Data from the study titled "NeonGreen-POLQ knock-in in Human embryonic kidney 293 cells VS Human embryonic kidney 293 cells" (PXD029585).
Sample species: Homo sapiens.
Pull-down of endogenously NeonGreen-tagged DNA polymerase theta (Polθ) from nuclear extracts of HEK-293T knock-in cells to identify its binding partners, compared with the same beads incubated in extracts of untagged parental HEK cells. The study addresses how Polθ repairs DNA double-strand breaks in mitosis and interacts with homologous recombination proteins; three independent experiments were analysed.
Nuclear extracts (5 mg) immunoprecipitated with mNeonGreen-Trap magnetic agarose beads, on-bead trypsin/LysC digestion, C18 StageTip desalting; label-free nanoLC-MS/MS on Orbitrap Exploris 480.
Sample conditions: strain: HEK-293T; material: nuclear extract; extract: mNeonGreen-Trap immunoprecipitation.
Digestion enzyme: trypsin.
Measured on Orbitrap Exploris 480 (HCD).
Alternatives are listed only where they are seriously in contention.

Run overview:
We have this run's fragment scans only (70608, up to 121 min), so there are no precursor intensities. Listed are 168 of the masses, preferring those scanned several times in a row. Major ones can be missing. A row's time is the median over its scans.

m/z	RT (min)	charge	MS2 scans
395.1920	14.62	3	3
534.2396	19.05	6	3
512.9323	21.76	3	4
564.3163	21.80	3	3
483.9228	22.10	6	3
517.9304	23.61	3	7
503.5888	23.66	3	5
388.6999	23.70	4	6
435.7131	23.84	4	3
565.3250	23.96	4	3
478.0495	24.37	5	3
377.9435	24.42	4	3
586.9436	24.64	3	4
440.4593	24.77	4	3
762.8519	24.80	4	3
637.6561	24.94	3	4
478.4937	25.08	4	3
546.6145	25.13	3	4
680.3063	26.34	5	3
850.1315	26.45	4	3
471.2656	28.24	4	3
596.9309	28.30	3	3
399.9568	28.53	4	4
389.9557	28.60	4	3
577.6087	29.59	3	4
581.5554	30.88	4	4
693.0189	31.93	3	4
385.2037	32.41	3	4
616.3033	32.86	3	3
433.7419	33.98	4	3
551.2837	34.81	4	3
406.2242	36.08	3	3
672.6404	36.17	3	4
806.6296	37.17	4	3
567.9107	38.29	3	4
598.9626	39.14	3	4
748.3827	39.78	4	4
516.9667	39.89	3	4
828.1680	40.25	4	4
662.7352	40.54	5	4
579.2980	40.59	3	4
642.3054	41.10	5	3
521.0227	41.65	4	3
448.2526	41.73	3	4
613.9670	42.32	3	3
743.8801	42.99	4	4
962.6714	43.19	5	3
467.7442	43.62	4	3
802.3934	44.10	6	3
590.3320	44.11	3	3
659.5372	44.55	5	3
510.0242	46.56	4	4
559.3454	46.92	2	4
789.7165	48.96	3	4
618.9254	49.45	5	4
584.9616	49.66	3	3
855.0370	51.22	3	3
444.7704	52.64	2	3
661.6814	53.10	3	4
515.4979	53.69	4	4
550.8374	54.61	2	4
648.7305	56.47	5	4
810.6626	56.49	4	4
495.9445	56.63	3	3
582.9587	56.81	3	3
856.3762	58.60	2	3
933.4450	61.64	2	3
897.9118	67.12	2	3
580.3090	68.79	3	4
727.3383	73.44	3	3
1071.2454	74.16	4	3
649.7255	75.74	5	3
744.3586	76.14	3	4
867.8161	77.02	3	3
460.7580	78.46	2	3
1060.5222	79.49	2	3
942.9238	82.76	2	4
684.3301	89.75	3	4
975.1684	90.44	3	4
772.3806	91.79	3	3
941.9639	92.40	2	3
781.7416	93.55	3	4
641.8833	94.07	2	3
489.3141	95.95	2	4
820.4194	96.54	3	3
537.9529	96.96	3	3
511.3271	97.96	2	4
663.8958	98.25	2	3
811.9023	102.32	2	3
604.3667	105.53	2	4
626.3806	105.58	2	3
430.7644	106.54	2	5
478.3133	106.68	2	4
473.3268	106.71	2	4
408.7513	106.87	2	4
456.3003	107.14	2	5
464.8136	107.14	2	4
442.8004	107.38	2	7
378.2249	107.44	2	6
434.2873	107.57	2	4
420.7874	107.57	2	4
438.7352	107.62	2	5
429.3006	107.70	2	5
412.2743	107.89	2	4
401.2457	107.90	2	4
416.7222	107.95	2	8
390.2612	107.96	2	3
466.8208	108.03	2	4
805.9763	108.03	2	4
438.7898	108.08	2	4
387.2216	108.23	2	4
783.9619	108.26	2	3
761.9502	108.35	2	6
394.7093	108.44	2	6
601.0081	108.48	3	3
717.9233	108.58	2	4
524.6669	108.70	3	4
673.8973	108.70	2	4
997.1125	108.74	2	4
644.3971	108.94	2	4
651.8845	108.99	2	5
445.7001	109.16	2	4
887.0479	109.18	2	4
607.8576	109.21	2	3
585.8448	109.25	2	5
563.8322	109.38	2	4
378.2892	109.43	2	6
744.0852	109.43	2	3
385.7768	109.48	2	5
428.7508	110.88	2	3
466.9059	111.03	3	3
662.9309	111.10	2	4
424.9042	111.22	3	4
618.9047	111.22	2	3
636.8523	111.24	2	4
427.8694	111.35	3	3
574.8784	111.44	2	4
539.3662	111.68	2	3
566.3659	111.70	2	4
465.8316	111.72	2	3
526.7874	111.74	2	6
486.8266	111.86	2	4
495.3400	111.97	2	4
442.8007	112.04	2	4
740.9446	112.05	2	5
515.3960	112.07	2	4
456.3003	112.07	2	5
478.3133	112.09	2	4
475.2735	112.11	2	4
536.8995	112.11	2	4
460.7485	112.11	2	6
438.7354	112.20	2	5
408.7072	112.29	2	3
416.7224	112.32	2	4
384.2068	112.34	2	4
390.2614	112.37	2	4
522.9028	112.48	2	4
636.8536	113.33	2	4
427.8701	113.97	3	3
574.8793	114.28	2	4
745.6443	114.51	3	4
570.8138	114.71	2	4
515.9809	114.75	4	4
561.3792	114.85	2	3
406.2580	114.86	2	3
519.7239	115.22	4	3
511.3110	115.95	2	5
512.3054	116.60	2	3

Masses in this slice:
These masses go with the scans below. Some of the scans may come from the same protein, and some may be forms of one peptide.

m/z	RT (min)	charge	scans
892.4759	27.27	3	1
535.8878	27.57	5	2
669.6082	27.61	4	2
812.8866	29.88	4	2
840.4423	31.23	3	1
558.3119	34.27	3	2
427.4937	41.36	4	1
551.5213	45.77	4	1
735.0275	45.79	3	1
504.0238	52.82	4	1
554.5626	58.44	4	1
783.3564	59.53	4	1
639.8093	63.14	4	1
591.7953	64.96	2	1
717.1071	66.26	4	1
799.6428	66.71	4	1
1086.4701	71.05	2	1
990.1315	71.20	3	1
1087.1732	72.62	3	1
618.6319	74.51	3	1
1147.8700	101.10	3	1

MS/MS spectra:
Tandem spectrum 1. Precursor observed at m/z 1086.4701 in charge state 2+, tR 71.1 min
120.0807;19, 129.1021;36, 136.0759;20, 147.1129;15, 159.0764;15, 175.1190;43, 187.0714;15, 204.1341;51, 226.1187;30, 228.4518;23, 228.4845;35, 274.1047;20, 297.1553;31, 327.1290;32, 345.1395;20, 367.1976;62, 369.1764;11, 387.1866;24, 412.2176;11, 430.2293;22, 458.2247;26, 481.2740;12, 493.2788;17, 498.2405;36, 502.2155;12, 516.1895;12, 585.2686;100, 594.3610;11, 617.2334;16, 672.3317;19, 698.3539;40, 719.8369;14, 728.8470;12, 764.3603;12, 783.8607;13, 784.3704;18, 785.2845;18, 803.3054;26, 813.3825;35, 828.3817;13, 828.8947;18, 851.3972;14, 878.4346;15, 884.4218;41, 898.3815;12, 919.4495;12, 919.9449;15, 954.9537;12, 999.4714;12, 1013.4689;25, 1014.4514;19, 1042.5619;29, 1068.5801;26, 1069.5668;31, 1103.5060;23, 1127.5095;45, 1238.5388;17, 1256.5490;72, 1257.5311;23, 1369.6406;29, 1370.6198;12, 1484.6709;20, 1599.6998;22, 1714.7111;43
Leading candidate: ADTGLDDDIENEADISMYGK
Reliability: very strong, 99%
Could also be: none close
Source protein: Kinesin-like protein KIF20A (KIF20A, O95235)
Assigned peaks: y1-H2O+ at 129.1021, imm Y at 136.0759, y1+ at 147.1129, a2+ at 159.0764, b2+ at 187.0714, y2+ at 204.1341, DTG internal at 274.1047, b4-H2O+ at 327.1290, b4+ at 345.1395, y3+ at 367.1976, DTGL internal at 387.1866, a5+ at 430.2293, b5+ at 458.2247, y4+ at 498.2405, y5+ at 585.2686, y6+ at 698.3539, b8+ at 803.3054, y7+ at 813.3825, y8+ at 884.4218, b9-H2O+ at 898.3815, y9+ at 1013.4689, y10+ at 1127.5095, y11-H2O+ at 1238.5388, y11+ at 1256.5490, y12+ at 1369.6406, y13+ at 1484.6709, y14+ at 1599.6998, y15+ at 1714.7111

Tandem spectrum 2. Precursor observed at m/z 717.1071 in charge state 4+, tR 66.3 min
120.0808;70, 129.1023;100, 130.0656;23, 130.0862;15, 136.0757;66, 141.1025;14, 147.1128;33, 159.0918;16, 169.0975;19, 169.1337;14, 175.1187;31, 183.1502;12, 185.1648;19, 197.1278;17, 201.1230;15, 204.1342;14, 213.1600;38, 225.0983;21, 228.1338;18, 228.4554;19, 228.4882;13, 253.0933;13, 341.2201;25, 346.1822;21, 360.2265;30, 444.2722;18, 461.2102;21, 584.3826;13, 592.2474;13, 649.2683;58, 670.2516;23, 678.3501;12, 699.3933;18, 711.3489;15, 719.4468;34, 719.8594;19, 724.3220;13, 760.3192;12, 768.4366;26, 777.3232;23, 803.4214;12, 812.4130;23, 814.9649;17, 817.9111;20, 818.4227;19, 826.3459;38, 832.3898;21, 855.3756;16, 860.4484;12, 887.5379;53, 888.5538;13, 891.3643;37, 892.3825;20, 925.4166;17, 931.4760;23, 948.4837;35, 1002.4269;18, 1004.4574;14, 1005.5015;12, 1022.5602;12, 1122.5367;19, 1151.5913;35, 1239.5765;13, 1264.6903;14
Leading candidate: HSSWGDVGVGGSLKAPVLNLNQGMDNGR
Reliability: very strong, 99%
Could also be: none close
Source protein: Starch-binding domain-containing protein 1 (STBD1, O95210)
Assigned peaks: imm W at 159.0918, y1+ at 175.1187, b2+ at 225.0983, y3+ at 346.1822, y4+ at 461.2102, y5+ at 592.2474, y6+ at 649.2683, b6+ at 670.2516, b15-NH3++ at 711.3489, b15++ at 719.8594, y7+ at 777.3232, b17++ at 817.9111, b8+ at 826.3459, y8+ at 891.3643, b9+ at 925.4166, b19++ at 931.4760, y9+ at 1004.4574, b13+ at 1239.5765
Probable second peptide in the scan: KLPEGESAPLELPAPPALPPK/3 at m/z 717.74, with y1+ at 147.1128, y3+ at 341.2201, y7+ at 719.4468, b8+ at 812.4130, y9+ at 887.5379, b11+ at 1151.5913

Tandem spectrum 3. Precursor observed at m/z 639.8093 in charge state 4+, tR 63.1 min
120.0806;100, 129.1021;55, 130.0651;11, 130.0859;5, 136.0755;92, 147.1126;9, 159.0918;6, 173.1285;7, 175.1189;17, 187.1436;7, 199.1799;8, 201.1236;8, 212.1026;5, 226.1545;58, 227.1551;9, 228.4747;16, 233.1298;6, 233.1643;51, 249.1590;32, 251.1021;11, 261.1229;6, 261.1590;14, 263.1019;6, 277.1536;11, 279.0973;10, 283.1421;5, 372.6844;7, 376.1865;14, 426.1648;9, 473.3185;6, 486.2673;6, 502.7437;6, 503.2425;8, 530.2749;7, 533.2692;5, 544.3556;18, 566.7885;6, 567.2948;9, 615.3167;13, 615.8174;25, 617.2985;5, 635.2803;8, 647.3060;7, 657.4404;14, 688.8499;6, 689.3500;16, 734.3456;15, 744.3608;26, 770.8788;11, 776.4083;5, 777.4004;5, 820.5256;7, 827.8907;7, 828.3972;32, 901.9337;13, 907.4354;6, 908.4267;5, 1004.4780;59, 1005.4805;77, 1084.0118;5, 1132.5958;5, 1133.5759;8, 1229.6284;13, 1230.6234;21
Leading candidate: YLLSEEEDHFSEEQYLAAVRK
Reliability: strong, 90%
Could also be: none close
Source protein: Dihydroxyacetone phosphate acyltransferase (GNPAT, O15228)
Assigned peaks: imm F at 120.0806, y1-H2O+ at 129.1021, y1-NH3+ at 130.0859, imm Y at 136.0755, y1+ at 147.1126, a2+ at 249.1590, b2+ at 277.1536, y4+ at 473.3185, y5+ at 544.3556, y6+ at 657.4404
Probable second peptide in the scan: LFDYFPKPYPNSEAAR/3 at m/z 638.98, with y1+ at 175.1189, b2+ at 261.1590, b3+ at 376.1865, y5+ at 533.2692, y6+ at 647.3060, y7+ at 744.3608, y9+ at 1004.4780, y11+ at 1229.6284

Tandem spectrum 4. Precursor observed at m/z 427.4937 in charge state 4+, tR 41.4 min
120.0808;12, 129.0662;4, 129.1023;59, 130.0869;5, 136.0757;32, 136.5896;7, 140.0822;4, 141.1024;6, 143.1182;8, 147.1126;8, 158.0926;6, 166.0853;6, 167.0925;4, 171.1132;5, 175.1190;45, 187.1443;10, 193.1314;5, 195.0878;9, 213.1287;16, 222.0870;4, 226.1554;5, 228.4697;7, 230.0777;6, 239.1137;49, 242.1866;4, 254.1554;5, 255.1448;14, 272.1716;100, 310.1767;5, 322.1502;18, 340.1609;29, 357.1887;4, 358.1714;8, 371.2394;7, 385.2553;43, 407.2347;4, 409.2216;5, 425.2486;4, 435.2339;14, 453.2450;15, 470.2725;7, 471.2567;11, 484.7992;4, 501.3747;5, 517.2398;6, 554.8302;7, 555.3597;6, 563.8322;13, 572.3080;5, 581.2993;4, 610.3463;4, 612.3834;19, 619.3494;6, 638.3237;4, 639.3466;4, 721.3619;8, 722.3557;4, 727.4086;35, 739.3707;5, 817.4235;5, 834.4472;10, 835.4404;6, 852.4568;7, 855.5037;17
Leading candidate: THTIQGTIKDGGILPR
Reliability: very strong, 99%
Could also be: none close
Source protein: Kinesin-like protein KIF20A (KIF20A, O95235)
Assigned peaks: y2++ at 136.5896, GI-CO internal at 143.1182, y1-NH3+ at 158.0926, GI internal at 171.1132, y1+ at 175.1190, y3++ at 193.1314, DGG internal at 230.0777, b2+ at 239.1137, IK internal at 242.1866, y2-NH3+ at 255.1448, y2+ at 272.1716, b3-H2O+ at 322.1502, b3+ at 340.1609, KDGG internal at 358.1714, y3+ at 385.2553, a4+ at 425.2486, b4-H2O+ at 435.2339, b4+ at 453.2450, y9++ at 484.7992, y11-H2O++ at 554.8302, y5+ at 555.3597, y11++ at 563.8322, b5+ at 581.2993, y6+ at 612.3834, y12-NH3++ at 619.3494, b6+ at 638.3237, b7-H2O+ at 721.3619, y7+ at 727.4086, b7+ at 739.3707, b8-H2O+ at 834.4472, b8+ at 852.4568, y8+ at 855.5037

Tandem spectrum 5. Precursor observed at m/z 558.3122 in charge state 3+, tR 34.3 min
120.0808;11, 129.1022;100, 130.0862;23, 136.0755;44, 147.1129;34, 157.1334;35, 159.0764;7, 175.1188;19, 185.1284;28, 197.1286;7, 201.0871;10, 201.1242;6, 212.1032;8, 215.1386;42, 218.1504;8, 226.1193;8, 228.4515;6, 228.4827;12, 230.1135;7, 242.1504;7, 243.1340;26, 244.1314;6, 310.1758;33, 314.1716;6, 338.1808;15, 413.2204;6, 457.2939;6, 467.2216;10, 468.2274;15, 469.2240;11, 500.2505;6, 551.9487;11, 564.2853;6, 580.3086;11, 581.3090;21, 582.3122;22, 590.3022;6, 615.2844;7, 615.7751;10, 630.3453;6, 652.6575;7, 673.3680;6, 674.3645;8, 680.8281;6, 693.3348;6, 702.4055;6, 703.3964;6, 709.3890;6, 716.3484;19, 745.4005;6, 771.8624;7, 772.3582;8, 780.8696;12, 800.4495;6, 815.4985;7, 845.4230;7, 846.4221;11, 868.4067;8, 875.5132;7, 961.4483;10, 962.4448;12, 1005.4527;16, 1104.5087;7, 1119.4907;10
Leading candidate: LAASASTQQLQEVKAK
Reliability: strong, 90%
Could also be: none close
Source protein: Kinesin-like protein KIF20A (KIF20A, O95235)
Assigned peaks: y1-H2O+ at 129.1022, y1-NH3+ at 130.0862, y1+ at 147.1129, a2+ at 157.1334, b2+ at 185.1284, y2-NH3+ at 201.1242, y2+ at 218.1504, y11++ at 630.3453, y6+ at 702.4055, y13++ at 709.3890, y7+ at 815.4985

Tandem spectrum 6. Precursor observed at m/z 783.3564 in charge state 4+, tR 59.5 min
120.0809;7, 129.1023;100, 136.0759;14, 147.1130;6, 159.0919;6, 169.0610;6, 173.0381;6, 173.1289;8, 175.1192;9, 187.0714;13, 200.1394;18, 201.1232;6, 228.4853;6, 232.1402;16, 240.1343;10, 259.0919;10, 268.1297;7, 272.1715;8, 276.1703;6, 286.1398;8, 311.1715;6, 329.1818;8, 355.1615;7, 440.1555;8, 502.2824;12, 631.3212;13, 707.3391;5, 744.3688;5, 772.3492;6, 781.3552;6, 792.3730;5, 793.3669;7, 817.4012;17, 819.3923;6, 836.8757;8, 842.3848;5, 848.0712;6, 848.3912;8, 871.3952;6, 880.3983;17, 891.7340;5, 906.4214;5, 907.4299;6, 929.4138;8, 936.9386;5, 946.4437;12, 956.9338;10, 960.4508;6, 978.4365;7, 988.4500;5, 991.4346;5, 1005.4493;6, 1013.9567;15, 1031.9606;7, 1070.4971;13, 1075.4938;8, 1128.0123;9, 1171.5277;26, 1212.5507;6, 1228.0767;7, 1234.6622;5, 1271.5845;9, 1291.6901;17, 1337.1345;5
Leading candidate: AKEEMSLSDLNSQDRVDHEEWEMVPR
Reliability: strong, 90%
Could also be: none close
Source protein: Starch-binding domain-containing protein 1 (STBD1, O95210)
Assigned peaks: imm W at 159.0919, y1+ at 175.1192, b2+ at 200.1394, y2+ at 272.1715, b3-H2O+ at 311.1715, b3+ at 329.1818, y4+ at 502.2824, y5+ at 631.3212, b7-NH3+ at 772.3492, y19+++ at 781.3552, y6+ at 817.4012, y22+++ at 891.7340, y7-NH3+ at 929.4138, y7+ at 946.4437, y15++ at 956.9338, b9+ at 991.4346, y16-NH3++ at 1005.4493, y16++ at 1013.9567, y17++ at 1070.4971, y8+ at 1075.4938, y18++ at 1128.0123, y19++ at 1171.5277, y9+ at 1212.5507, y20++ at 1228.0767, y21++ at 1271.5845

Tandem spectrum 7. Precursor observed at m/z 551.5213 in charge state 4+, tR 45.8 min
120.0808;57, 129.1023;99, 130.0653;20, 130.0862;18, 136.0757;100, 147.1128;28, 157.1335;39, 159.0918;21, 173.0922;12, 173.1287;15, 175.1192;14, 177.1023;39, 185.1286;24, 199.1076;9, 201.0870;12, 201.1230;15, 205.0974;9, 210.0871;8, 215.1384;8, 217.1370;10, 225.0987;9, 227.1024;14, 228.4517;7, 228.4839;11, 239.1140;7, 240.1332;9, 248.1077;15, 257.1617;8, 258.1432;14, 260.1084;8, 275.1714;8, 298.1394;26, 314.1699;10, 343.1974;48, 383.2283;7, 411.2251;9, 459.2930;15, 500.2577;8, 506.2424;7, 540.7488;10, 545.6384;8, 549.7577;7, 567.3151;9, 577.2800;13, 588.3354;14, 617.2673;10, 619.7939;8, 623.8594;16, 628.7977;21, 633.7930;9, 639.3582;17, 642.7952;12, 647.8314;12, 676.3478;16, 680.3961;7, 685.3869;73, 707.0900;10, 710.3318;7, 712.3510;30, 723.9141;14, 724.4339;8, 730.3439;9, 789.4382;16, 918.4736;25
Leading candidate: AEKELESHSSWYAPEALQK
Reliability: very strong, 99%
Could also be: none close
Source protein: Stromal interaction molecule 1 (STIM1, Q13586)
Assigned peaks: y1-H2O+ at 129.1023, y1-NH3+ at 130.0862, imm Y at 136.0757, y1+ at 147.1128, imm W at 159.0918, a2+ at 173.0922, b2+ at 201.0870, y2-H2O+ at 257.1617, y2-NH3+ at 258.1432, y2+ at 275.1714, APE internal at 298.1394, EAL internal at 314.1699, y6++ at 343.1974, PEAL internal at 411.2251, y4+ at 459.2930, b9++ at 506.2424, b10-H2O++ at 540.7488, b10++ at 549.7577, y5+ at 588.3354, b11-H2O++ at 633.7930, b11++ at 642.7952, y6+ at 685.3869

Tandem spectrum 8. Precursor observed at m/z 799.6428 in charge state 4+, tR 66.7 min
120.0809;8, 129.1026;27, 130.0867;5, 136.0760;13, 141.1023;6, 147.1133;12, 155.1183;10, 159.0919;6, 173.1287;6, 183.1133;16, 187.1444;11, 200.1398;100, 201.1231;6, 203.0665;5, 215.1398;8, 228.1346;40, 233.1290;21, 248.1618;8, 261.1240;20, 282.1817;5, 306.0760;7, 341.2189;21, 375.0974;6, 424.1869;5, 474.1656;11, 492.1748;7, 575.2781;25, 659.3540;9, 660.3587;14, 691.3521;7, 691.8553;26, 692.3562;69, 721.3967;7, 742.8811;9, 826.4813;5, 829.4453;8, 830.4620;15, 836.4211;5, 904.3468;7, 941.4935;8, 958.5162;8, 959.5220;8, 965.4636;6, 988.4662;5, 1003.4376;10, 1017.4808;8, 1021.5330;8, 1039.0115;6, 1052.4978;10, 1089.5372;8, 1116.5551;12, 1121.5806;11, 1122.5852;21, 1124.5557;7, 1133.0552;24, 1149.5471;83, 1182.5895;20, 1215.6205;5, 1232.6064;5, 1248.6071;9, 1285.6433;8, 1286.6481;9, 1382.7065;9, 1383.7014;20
Leading candidate: NLLSDCSVVSTSLEDKQQVPSEDSMEKVK
Reliability: strong, 90%
Could also be: none close
Source protein: Kinesin-like protein KIF20A (KIF20A, O95235)
Assigned peaks: y1-H2O+ at 129.1026, y1-NH3+ at 130.0867, y1+ at 147.1133, LS-CO internal at 173.1287, LS-H2O internal at 183.1133, a2+ at 200.1398, LS internal at 201.1231, SD internal at 203.0665, b2+ at 228.1346, SDC internal at 306.0760, b3+ at 341.2189, y10++ at 575.2781, y6+ at 721.3967, y7+ at 836.4211, y8+ at 965.4636, y18++ at 1039.0115, y9+ at 1052.4978, y19++ at 1089.5372, y20++ at 1133.0552, y10+ at 1149.5471, y21++ at 1182.5895, y11+ at 1248.6071

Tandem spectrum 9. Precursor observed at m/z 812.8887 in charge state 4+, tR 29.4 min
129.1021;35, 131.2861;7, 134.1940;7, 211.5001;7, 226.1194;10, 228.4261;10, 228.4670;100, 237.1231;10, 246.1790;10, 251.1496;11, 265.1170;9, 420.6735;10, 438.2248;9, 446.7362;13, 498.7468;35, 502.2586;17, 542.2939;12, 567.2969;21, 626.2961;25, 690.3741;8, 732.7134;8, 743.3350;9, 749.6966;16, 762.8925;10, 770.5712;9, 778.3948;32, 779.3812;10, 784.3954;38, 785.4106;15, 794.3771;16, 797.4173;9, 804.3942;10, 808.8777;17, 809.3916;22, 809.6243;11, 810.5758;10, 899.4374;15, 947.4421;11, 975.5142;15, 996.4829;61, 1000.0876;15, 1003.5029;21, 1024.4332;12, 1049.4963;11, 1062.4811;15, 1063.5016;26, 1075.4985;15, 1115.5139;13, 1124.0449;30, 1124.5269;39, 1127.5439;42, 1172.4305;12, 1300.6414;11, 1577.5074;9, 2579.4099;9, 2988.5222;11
Leading candidate: unassigned

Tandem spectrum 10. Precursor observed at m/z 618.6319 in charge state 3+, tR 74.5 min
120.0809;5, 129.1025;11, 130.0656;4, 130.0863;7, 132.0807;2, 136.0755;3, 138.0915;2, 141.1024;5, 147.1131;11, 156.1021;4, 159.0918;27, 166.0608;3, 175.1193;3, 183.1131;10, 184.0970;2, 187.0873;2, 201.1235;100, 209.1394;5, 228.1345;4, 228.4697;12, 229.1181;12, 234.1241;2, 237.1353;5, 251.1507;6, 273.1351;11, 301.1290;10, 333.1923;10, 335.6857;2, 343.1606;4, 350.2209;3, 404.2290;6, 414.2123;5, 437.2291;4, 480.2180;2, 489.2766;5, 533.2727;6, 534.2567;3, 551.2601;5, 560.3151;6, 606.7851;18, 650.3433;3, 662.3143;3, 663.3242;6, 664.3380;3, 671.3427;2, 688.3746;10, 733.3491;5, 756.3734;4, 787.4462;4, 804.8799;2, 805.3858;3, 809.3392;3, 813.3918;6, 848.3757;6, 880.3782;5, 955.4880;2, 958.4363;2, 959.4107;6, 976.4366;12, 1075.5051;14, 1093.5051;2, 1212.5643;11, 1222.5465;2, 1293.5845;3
Leading candidate: DLNWIHVQDAEEAWK
Reliability: very strong, 99%
Could also be: none close
Source protein: Kinesin-like protein KIF20A (KIF20A, O95235)
Assigned peaks: y1-H2O+ at 129.1025, y1-NH3+ at 130.0863, y1+ at 147.1131, imm W at 159.0918, a2+ at 201.1235, HV-CO internal at 209.1394, LN internal at 228.1345, b2+ at 229.1181, HV internal at 237.1353, IH internal at 251.1507, NW-CO internal at 273.1351, NW internal at 301.1290, y2+ at 333.1923, b3+ at 343.1606, IHV internal at 350.2209, y3+ at 404.2290, LNW internal at 414.2123, WIH internal at 437.2291, HVQD internal at 480.2180, y4+ at 533.2727, y10++ at 606.7851, y5+ at 662.3143, y11++ at 663.3242, y6+ at 733.3491, y12++ at 756.3734, y13-NH3++ at 804.8799, y13-NH3++ 13C at 805.3858, y13++ at 813.3918, y7+ at 848.3757, y8-NH3+ at 959.4107, y8+ at 976.4366, y9+ at 1075.5051, y10+ at 1212.5643

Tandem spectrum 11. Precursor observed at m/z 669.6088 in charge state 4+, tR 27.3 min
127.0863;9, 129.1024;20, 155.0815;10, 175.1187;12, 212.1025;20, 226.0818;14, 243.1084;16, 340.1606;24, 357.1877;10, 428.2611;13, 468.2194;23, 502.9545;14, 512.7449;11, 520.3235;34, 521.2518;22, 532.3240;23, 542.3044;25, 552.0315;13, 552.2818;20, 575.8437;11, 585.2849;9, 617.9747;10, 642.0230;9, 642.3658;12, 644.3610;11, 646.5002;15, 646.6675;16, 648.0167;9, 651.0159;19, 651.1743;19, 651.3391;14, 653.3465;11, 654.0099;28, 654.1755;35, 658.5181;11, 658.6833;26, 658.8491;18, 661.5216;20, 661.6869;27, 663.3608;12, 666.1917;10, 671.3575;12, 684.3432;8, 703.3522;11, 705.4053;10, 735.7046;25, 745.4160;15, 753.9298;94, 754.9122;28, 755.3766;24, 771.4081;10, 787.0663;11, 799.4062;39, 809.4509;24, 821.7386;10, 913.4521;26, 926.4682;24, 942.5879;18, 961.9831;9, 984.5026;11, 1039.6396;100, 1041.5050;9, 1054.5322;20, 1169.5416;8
Leading candidate: RLGTNQENQQPNQQPPGKKPFLR
Reliability: very strong, 99%
Could also be: none close
Source protein: Kinesin-like protein KIF20A (KIF20A, O95235)
Assigned peaks: b2-NH3++ at 127.0863, PG internal at 155.0815, y1+ at 175.1187, PN internal at 212.1025, NQ internal at 243.1084, QPN internal at 340.1606, b4+ at 428.2611, NQQP internal at 468.2194, y13+++ at 502.9545, b9-NH3++ at 512.7449, y9++ at 520.3235, b9++ at 521.2518, y4+ at 532.3240, b5+ at 542.3044, y10-NH3++ at 575.8437, b10++ at 585.2849, y12++ at 705.4053, y13-NH3++ at 745.4160, y13++ at 753.9298, a7+ at 771.4081, b7+ at 799.4062, y14-NH3++ at 809.4509, b8+ at 913.4521, y8+ at 942.5879, y9+ at 1039.6396, b9+ at 1041.5050

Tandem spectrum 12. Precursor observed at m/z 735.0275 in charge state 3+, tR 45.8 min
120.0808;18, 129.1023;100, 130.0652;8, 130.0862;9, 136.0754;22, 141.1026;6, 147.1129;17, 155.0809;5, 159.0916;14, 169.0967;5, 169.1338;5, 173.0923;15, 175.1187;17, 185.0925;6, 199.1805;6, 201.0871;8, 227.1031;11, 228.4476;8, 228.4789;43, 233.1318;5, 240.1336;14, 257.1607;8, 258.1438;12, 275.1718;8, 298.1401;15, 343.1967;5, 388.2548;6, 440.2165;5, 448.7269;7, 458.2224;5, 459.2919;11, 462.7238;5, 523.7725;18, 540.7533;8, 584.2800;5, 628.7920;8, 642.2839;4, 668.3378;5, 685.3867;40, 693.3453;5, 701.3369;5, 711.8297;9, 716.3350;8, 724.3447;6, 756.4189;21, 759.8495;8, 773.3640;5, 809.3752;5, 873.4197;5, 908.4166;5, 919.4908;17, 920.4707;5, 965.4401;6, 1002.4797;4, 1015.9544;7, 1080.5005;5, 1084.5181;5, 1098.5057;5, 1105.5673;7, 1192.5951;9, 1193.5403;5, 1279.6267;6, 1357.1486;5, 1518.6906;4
The same neutral mass as scan 7, at another charge and at about the same time. The peaks in common include that scan's b2+, y1+, y2+, y4+, y6+ and y6++.
Leading candidate: AEKELESHSSWYAPEALQK
Reliability: very strong, 99%
Could also be: none close
Source protein: Stromal interaction molecule 1 (STIM1, Q13586)
Assigned peaks: y1-H2O+ at 129.1023, y1-NH3+ at 130.0862, imm Y at 136.0754, AP-CO internal at 141.1026, y1+ at 147.1129, imm W at 159.0916, AP internal at 169.0967, a2+ at 173.0923, b2+ at 201.0871, PE internal at 227.1031, y2-H2O+ at 257.1607, y2-NH3+ at 258.1438, y2+ at 275.1718, APE internal at 298.1401, y6++ at 343.1967, y3+ at 388.2548, b4-H2O+ at 440.2165, b4+ at 458.2224, y4+ at 459.2919, b8++ at 462.7238, b10-H2O++ at 540.7533, y17+++ at 668.3378, y6+ at 685.3867, y7+ at 756.4189, b13++ at 759.8495, y15++ at 873.4197, b16++ at 908.4166, y8+ at 919.4908, b10-H2O+ at 1080.5005, b10+ at 1098.5057, y9+ at 1105.5673, y10+ at 1192.5951, y11+ at 1279.6267, b13+ at 1518.6906

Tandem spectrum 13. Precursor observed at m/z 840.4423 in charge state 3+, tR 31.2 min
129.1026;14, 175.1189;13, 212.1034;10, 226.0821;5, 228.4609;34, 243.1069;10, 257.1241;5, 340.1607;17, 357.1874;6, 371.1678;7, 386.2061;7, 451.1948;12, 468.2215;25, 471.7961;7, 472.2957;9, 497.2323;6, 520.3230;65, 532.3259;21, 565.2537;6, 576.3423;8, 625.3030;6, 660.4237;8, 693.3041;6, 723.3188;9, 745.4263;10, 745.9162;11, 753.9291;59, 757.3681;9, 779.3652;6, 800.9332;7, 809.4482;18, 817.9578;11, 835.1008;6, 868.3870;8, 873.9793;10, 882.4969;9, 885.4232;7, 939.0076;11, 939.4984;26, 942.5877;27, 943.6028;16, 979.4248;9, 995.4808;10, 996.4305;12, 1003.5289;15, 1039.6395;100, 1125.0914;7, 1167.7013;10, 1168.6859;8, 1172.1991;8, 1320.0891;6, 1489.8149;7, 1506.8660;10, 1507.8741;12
Against scan 11, the neutral mass is about 156.10 Da lighter. The peaks in common include that scan's y1+, y4+, y8+, y9+, y9++ and y13++. Shifted by that mass: that scan's b5+ to 386.2061 (b4+ here).
Leading candidate: LGTNQENQQPNQQPPGKKPFLR
Reliability: very strong, 99%
Could also be: none close
Source protein: Kinesin-like protein KIF20A (KIF20A, O95235)
Assigned peaks: y1+ at 175.1189, PN internal at 212.1034, NQ internal at 243.1069, QQ internal at 257.1241, QPN internal at 340.1607, NQQ internal at 371.1678, b4+ at 386.2061, NQQP internal at 468.2215, y8++ at 471.7961, b5-NH3+ at 497.2323, y9++ at 520.3230, y4+ at 532.3259, b6-H2O+ at 625.3030, y5+ at 660.4237, y13-NH3++ at 745.4263, y13++ at 753.9291, y14-NH3++ at 809.4482, y14++ at 817.9578, b8-NH3+ at 868.3870, y16++ at 939.0076, y8+ at 942.5877, b9-NH3+ at 996.4305, y17++ at 1003.5289, y9+ at 1039.6395, y10+ at 1167.7013, y13-NH3+ at 1489.8149, y13+ at 1506.8660, y13+ 13C at 1507.8741

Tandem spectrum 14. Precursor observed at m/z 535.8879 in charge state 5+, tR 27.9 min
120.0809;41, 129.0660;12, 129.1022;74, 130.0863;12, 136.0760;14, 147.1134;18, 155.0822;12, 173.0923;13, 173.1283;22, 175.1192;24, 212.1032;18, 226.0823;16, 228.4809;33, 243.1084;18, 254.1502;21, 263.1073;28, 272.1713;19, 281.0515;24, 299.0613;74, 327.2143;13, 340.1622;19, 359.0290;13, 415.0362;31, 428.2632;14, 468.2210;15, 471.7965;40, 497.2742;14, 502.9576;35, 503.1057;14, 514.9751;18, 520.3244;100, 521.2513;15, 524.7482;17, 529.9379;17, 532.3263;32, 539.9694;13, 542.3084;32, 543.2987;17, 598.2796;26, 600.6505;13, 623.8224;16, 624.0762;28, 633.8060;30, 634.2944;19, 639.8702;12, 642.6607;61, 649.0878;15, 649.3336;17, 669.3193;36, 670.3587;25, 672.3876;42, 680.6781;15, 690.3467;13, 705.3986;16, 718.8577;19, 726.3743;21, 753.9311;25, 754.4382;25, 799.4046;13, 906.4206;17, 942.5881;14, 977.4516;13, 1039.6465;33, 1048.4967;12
The same neutral mass as scan 11, in a different charge state. The peaks in common include scan 11's y1+, y4+, y8+, y9+, y9++, y12++, y13++ and y13+++.
Leading candidate: RLGTNQENQQPNQQPPGKKPFLR
Reliability: very strong, 99%
Could also be: none close
Source protein: Kinesin-like protein KIF20A (KIF20A, O95235)
Assigned peaks: imm F at 120.0809, y1+ at 175.1192, b3+ at 327.2143, QPN internal at 340.1622, b4+ at 428.2632, NQQP internal at 468.2210, y8++ at 471.7965, y13+++ at 502.9576, y9++ at 520.3244, b9++ at 521.2513, y4+ at 532.3263, b5+ at 542.3084, b11++ at 633.8060, y11-NH3++ at 639.8702, b6+ at 670.3587, y12++ at 705.3986, y13++ at 753.9311, y13++ 13C at 754.4382, b7+ at 799.4046, y8+ at 942.5881, y9+ at 1039.6465

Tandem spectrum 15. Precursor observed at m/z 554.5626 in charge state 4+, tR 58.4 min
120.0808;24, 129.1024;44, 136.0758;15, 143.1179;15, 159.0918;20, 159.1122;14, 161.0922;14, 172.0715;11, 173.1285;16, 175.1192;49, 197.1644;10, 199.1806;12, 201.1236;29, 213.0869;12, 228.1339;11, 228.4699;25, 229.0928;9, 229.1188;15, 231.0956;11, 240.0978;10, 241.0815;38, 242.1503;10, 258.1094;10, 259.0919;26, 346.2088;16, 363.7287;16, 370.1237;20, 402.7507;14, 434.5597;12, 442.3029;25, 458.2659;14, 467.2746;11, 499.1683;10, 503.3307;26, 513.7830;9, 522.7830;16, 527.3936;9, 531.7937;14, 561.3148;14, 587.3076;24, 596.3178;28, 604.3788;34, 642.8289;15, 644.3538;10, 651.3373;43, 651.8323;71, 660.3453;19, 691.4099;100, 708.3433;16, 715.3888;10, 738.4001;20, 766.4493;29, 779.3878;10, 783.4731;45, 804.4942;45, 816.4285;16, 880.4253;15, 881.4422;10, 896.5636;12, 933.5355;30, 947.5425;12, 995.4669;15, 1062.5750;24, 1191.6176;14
Leading candidate: KLSLLNGGLQEEELSTSLKR
Reliability: very strong, 99%
Could also be: none close
Source protein: Kinesin-like protein KIF20A (KIF20A, O95235)
Assigned peaks: NG internal at 172.0715, LS-CO internal at 173.1285, y1+ at 175.1192, LS internal at 201.1236, LN internal at 228.1339, NGG internal at 229.0928, EE-CO internal at 231.0956, QE-H2O internal at 240.0978, EE-H2O internal at 241.0815, LQ internal at 242.1503, QE internal at 258.1094, EE internal at 259.0919, y6++ at 346.2088, b7++ at 363.7287, y7++ at 402.7507, b4+ at 442.3029, y8-H2O++ at 458.2659, y8++ at 467.2746, y4+ at 503.3307, y9-H2O++ at 522.7830, y9++ at 531.7937, y10-H2O++ at 587.3076, y10++ at 596.3178, y5+ at 604.3788, y11-H2O++ at 651.3373, y11-NH3++ at 651.8323, y11++ at 660.3453, y6+ at 691.4099, b8-NH3+ at 766.4493, b8+ at 783.4731, y7+ at 804.4942, b9+ at 896.5636, y8+ at 933.5355, y9+ at 1062.5750, y10+ at 1191.6176

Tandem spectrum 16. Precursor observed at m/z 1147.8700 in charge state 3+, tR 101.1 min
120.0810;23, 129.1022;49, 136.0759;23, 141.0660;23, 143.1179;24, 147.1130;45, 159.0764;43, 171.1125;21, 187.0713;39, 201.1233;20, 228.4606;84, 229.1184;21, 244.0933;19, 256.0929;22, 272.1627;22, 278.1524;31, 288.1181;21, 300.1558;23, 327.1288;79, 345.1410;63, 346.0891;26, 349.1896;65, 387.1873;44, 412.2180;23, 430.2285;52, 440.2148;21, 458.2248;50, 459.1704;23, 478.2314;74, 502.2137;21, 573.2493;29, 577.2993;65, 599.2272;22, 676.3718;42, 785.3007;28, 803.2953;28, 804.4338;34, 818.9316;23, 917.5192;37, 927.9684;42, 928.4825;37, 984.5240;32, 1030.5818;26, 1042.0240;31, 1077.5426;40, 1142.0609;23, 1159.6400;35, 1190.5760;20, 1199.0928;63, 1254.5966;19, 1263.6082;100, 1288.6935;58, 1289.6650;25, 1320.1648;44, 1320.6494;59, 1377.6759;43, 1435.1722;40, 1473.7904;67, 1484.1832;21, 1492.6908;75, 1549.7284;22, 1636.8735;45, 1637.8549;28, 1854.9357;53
Relative to scan 1, the neutral mass is about 1269.66 Da heavier. Recurring here: that scan's b2+, b4+, b5+, b8+ and y1+. Moved by the same mass: that scan's y2+ to 1473.7904 (y13+ here), y3+ to 1636.8735 (y14+ here), y5+ to 1854.9357 (y16+ here).
Leading candidate: ADTGLDDDIENEADISMYGKEELLQVVEAMK
Reliability: very strong, 99%
Could also be: none close
Source protein: Kinesin-like protein KIF20A (KIF20A, O95235)
Assigned peaks: y1-H2O+ at 129.1022, imm Y at 136.0759, GL-CO internal at 143.1179, y1+ at 147.1130, a2+ at 159.0764, GL internal at 171.1125, b2+ at 187.0713, IS internal at 201.1233, LD internal at 229.1184, EN internal at 244.0933, TGL internal at 272.1627, y2+ at 278.1524, b3+ at 288.1181, ADI internal at 300.1558, b4-H2O+ at 327.1288, b4+ at 345.1410, DDD internal at 346.0891, y3+ at 349.1896, KEE internal at 387.1873, a5+ at 430.2285, b5-H2O+ at 440.2148, b5+ at 458.2248, LDDD internal at 459.1704, y4+ at 478.2314, b6+ at 573.2493, y5+ at 577.2993, y6+ at 676.3718, b8-H2O+ at 785.3007, b8+ at 803.2953, y7+ at 804.4338, y14++ at 818.9316, y8+ at 917.5192, y16++ at 927.9684, y17++ at 984.5240, y9+ at 1030.5818, y18++ at 1042.0240, y19++ at 1077.5426, y20++ at 1142.0609, y10+ at 1159.6400, y21-NH3++ at 1190.5760, y21++ at 1199.0928, y22-H2O++ at 1254.5966, y22++ at 1263.6082, y11+ at 1288.6935, y23++ at 1320.1648, y24++ at 1377.6759, y25++ at 1435.1722, y13+ at 1473.7904, y26-NH3++ at 1484.1832, y26++ at 1492.6908, y14+ at 1636.8735, y16+ at 1854.9357

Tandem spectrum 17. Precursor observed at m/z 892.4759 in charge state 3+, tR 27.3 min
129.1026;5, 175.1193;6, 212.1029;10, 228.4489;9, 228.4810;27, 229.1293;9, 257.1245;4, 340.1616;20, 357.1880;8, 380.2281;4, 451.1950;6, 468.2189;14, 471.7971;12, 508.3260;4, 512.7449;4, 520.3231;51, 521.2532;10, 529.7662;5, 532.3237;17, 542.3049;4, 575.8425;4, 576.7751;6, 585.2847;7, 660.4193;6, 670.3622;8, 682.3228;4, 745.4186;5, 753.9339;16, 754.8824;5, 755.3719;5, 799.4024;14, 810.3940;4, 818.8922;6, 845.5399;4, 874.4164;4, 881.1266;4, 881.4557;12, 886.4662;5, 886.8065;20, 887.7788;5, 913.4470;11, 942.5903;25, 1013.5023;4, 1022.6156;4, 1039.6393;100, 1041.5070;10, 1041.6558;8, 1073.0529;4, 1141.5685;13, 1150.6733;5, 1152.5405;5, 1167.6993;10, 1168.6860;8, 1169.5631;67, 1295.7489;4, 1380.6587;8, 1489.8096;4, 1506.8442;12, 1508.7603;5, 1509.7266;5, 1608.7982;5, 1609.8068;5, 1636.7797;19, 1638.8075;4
The same neutral mass as scan 11, in a different charge state and at about the same time. The peaks in common include that scan's b9++, b10++, y1+, y4+, y8+, y9+, y9++ and y13++.
Leading candidate: RLGTNQENQQPNQQPPGKKPFLR
Reliability: very strong, 99%
Could also be: none close
Source protein: Kinesin-like protein KIF20A (KIF20A, O95235)
Assigned peaks: y1+ at 175.1193, PN internal at 212.1029, QQ-CO internal at 229.1293, QQ internal at 257.1245, QPN internal at 340.1616, PPGK internal at 380.2281, NQQP internal at 468.2189, y8++ at 471.7971, PPGKK internal at 508.3260, b9-NH3++ at 512.7449, y9++ at 520.3231, b9++ at 521.2532, y4+ at 532.3237, b5+ at 542.3049, y10-NH3++ at 575.8425, b10-NH3++ at 576.7751, b10++ at 585.2847, y5+ at 660.4193, b6+ at 670.3622, b12-NH3++ at 682.3228, y13-NH3++ at 745.4186, y13++ at 753.9339, b7+ at 799.4024, b14++ at 818.8922, y7+ at 845.5399, precursor-H2O+++ at 886.4662, precursor-NH3+++ at 886.8065, b8+ at 913.4470, y8+ at 942.5903, y9-NH3+ at 1022.6156, y9+ at 1039.6393, b9+ at 1041.5070, a10+ at 1141.5685, y10-NH3+ at 1150.6733, b10-NH3+ at 1152.5405, y10+ at 1167.6993, b10+ at 1169.5631, y11+ at 1295.7489, b12+ at 1380.6587, y13+ at 1506.8442, b14+ at 1636.7797

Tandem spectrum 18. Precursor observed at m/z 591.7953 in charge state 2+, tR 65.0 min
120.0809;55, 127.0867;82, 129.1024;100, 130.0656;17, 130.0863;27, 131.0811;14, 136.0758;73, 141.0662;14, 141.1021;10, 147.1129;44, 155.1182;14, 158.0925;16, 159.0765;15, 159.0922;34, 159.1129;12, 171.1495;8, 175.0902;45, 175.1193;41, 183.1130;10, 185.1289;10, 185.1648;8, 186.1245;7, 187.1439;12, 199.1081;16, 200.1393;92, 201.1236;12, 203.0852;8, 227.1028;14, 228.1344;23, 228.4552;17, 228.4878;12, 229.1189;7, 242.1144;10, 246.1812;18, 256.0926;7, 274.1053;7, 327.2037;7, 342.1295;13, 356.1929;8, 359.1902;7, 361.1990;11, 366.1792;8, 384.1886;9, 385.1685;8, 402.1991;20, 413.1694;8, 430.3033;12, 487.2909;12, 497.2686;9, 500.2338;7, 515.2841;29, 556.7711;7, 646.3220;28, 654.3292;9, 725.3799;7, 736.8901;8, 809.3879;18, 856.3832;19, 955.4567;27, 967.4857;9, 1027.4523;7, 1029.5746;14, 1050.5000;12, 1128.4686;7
Leading candidate: NIVSDCSAFVK
Reliability: very strong, 99%
Could also be: none close
Source protein: Long-chain-fatty-acid--CoA ligase 1 (ACSL1, P33121)
Assigned peaks: imm F at 120.0809, y1-H2O+ at 129.1024, y1-NH3+ at 130.0863, y1+ at 147.1129, a2+ at 200.1393, b2+ at 228.1344, y2+ at 246.1812, b3+ at 327.2037, y6+ at 654.3292, y8+ at 856.3832, y9+ at 955.4567

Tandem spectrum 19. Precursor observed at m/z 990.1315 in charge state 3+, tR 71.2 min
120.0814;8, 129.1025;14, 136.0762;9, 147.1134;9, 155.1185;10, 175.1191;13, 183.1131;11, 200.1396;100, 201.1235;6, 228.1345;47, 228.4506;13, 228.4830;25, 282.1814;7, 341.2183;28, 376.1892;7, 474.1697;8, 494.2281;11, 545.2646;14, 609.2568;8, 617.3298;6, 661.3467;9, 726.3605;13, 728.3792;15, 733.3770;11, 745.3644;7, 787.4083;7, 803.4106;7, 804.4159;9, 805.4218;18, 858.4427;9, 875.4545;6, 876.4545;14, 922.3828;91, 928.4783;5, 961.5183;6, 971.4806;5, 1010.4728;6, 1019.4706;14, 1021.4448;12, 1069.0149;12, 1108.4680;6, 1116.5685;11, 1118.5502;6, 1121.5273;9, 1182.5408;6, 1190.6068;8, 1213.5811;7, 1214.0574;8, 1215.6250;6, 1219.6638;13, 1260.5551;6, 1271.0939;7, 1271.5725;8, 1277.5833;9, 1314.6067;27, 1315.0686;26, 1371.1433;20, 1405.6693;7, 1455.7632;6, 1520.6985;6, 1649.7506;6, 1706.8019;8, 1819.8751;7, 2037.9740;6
Relative to scan 8, the neutral mass is about 227.17 Da lighter. Shared peaks include that scan's b2+, b3+ and y1+. Moved by the same mass, divided by the ion's charge: that scan's y6+ to 494.2281 (y4+ here), y7+ to 609.2568 (y5+ here), y10+ to 922.3828 (y8+ here), y11+ to 1021.4448 (y9+ here), y20++ to 1019.4706 (y18++ here).
Leading candidate: NLLSDCSVVSTSLEDKQQVPSEDSMEK
Reliability: very strong, 99%
Could also be: none close
Source protein: Kinesin-like protein KIF20A (KIF20A, O95235)
Assigned peaks: y1-H2O+ at 129.1025, y1+ at 147.1134, LS-H2O internal at 183.1131, a2+ at 200.1396, LS internal at 201.1235, b2+ at 228.1345, b3+ at 341.2183, y4+ at 494.2281, y5+ at 609.2568, y8+ at 922.3828, y18-H2O++ at 1010.4728, y18++ at 1019.4706, y9+ at 1021.4448, y19++ at 1069.0149, y20++ at 1118.5502, y11-NH3+ at 1260.5551, y23++ at 1271.0939, y11+ at 1277.5833, y24++ at 1314.6067, y25++ at 1371.1433, y12+ at 1405.6693, y13+ at 1520.6985, y14+ at 1649.7506, b17+ at 1819.8751

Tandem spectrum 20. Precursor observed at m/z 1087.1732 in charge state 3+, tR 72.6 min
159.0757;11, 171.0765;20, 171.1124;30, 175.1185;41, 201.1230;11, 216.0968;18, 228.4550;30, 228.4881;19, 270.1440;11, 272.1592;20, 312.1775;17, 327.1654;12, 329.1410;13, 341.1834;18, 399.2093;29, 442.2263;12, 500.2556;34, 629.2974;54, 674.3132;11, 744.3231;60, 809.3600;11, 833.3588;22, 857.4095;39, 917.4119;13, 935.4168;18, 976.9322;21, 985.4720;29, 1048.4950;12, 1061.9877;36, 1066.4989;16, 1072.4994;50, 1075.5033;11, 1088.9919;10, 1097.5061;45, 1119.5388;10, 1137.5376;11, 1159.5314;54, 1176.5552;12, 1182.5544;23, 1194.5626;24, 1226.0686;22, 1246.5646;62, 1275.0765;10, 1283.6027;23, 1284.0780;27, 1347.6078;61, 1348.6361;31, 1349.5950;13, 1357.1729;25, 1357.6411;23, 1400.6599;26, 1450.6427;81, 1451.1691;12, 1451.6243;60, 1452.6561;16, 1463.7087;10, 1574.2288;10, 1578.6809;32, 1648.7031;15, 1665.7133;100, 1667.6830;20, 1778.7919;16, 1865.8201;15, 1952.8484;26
Leading candidate: IGTSTSFDSGIAGLSSISQCTSSSQLDETSHR
Reliability: very strong, 99%
Could also be: none close
Source protein: Kinesin-like protein KIF20A (KIF20A, O95235)
Assigned peaks: GT internal at 159.0757, b2+ at 171.1124, y1+ at 175.1185, LS internal at 201.1230, SQ internal at 216.0968, b3+ at 272.1592, y2+ at 312.1775, b4-H2O+ at 341.1834, y3+ at 399.2093, b5-H2O+ at 442.2263, y4+ at 500.2556, y5+ at 629.2974, y12++ at 674.3132, y6+ at 744.3231, b8+ at 809.3600, y15++ at 833.3588, y7+ at 857.4095, b10-H2O+ at 935.4168, y18++ at 976.9322, y8+ at 985.4720, b11-H2O+ at 1048.4950, y20++ at 1061.9877, b11+ at 1066.4989, y9+ at 1072.4994, y21-NH3++ at 1088.9919, y21++ at 1097.5061, b12-H2O+ at 1119.5388, b12+ at 1137.5376, y10+ at 1159.5314, b13-H2O+ at 1176.5552, y23++ at 1182.5544, b13+ at 1194.5626, y24++ at 1226.0686, y11+ at 1246.5646, y25-NH3++ at 1275.0765, y25++ at 1283.6027, y12+ at 1347.6078, y28++ at 1451.1691, b16-H2O+ at 1463.7087, y14+ at 1578.6809, y15-NH3+ at 1648.7031, y15+ at 1665.7133, y16+ at 1778.7919, y17+ at 1865.8201, y18+ at 1952.8484

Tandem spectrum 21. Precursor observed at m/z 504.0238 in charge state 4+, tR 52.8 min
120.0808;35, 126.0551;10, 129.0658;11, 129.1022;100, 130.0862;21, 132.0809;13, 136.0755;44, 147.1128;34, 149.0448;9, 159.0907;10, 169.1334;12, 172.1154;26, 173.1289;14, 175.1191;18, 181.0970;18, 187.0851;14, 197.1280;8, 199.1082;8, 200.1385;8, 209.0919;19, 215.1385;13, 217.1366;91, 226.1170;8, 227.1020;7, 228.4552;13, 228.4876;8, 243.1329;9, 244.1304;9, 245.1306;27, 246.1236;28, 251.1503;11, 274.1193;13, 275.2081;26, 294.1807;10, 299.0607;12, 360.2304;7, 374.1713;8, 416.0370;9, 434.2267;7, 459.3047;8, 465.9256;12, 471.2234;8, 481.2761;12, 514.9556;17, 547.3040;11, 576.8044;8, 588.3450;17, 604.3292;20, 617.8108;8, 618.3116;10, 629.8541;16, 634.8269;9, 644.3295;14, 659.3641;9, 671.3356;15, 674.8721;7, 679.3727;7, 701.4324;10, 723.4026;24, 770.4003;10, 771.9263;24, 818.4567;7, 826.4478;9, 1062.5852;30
Leading candidate: MLEPPPSAKPFTIDVDKK
Reliability: very strong, 99%
Could also be: none close
Source protein: Kinesin-like protein KIF20A (KIF20A, O95235)
Assigned peaks: imm F at 120.0808, y1-H2O+ at 129.1022, y1-NH3+ at 130.0862, y1+ at 147.1128, a2+ at 217.1366, b2+ at 245.1306, y2+ at 275.2081, b3+ at 374.1713, b4+ at 471.2234, PPSAK internal at 481.2761, y14+++ at 514.9556, y15+++ at 547.3040, y5+ at 604.3292, y12++ at 674.8721, y13++ at 723.4026, y14++ at 771.9263, y7+ at 818.4567, y9+ at 1062.5852

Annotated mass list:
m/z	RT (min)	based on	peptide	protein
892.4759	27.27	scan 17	RLGTNQENQQPNQQPPGKKPFLR	KIF20A
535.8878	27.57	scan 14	RLGTNQENQQPNQQPPGKKPFLR	KIF20A
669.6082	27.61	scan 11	RLGTNQENQQPNQQPPGKKPFLR	KIF20A
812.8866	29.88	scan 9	not assigned	-
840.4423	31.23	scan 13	LGTNQENQQPNQQPPGKKPFLR	KIF20A
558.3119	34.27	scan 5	LAASASTQQLQEVKAK	KIF20A
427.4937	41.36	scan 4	THTIQGTIKDGGILPR	KIF20A
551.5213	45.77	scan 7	AEKELESHSSWYAPEALQK	STIM1
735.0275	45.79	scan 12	AEKELESHSSWYAPEALQK	STIM1
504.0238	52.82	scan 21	MLEPPPSAKPFTIDVDKK	KIF20A
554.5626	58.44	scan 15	KLSLLNGGLQEEELSTSLKR	KIF20A
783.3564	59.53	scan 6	AKEEMSLSDLNSQDRVDHEEWEMVPR	STBD1
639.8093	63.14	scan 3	YLLSEEEDHFSEEQYLAAVRK	GNPAT
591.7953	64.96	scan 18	NIVSDCSAFVK	ACSL1
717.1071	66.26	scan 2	HSSWGDVGVGGSLKAPVLNLNQGMDNGR	STBD1
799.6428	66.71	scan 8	NLLSDCSVVSTSLEDKQQVPSEDSMEKVK	KIF20A
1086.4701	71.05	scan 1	ADTGLDDDIENEADISMYGK	KIF20A
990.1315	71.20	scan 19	NLLSDCSVVSTSLEDKQQVPSEDSMEK	KIF20A
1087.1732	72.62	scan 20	IGTSTSFDSGIAGLSSISQCTSSSQLDETSHR	KIF20A
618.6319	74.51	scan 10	DLNWIHVQDAEEAWK	KIF20A
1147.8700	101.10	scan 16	ADTGLDDDIENEADISMYGKEELLQVVEAMK	KIF20A

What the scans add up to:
- Scans 1, 4, 5, 8, 10, 11, 13, 14, 15, 16, 17, 19, 20 and 21: 12 peptides of Kinesin-like protein KIF20A (KIF20A, O95235). These scans cover residues 38-66, 167-182, 224-243, 251-282, 343-357, 541-571, 680-695, 716-733 and 829-851 of its 890 residues.
- Scans 2 and 6: 2 peptides of Starch-binding domain-containing protein 1 (STBD1, O95210). These scans cover residues 183-236 of its 358 residues.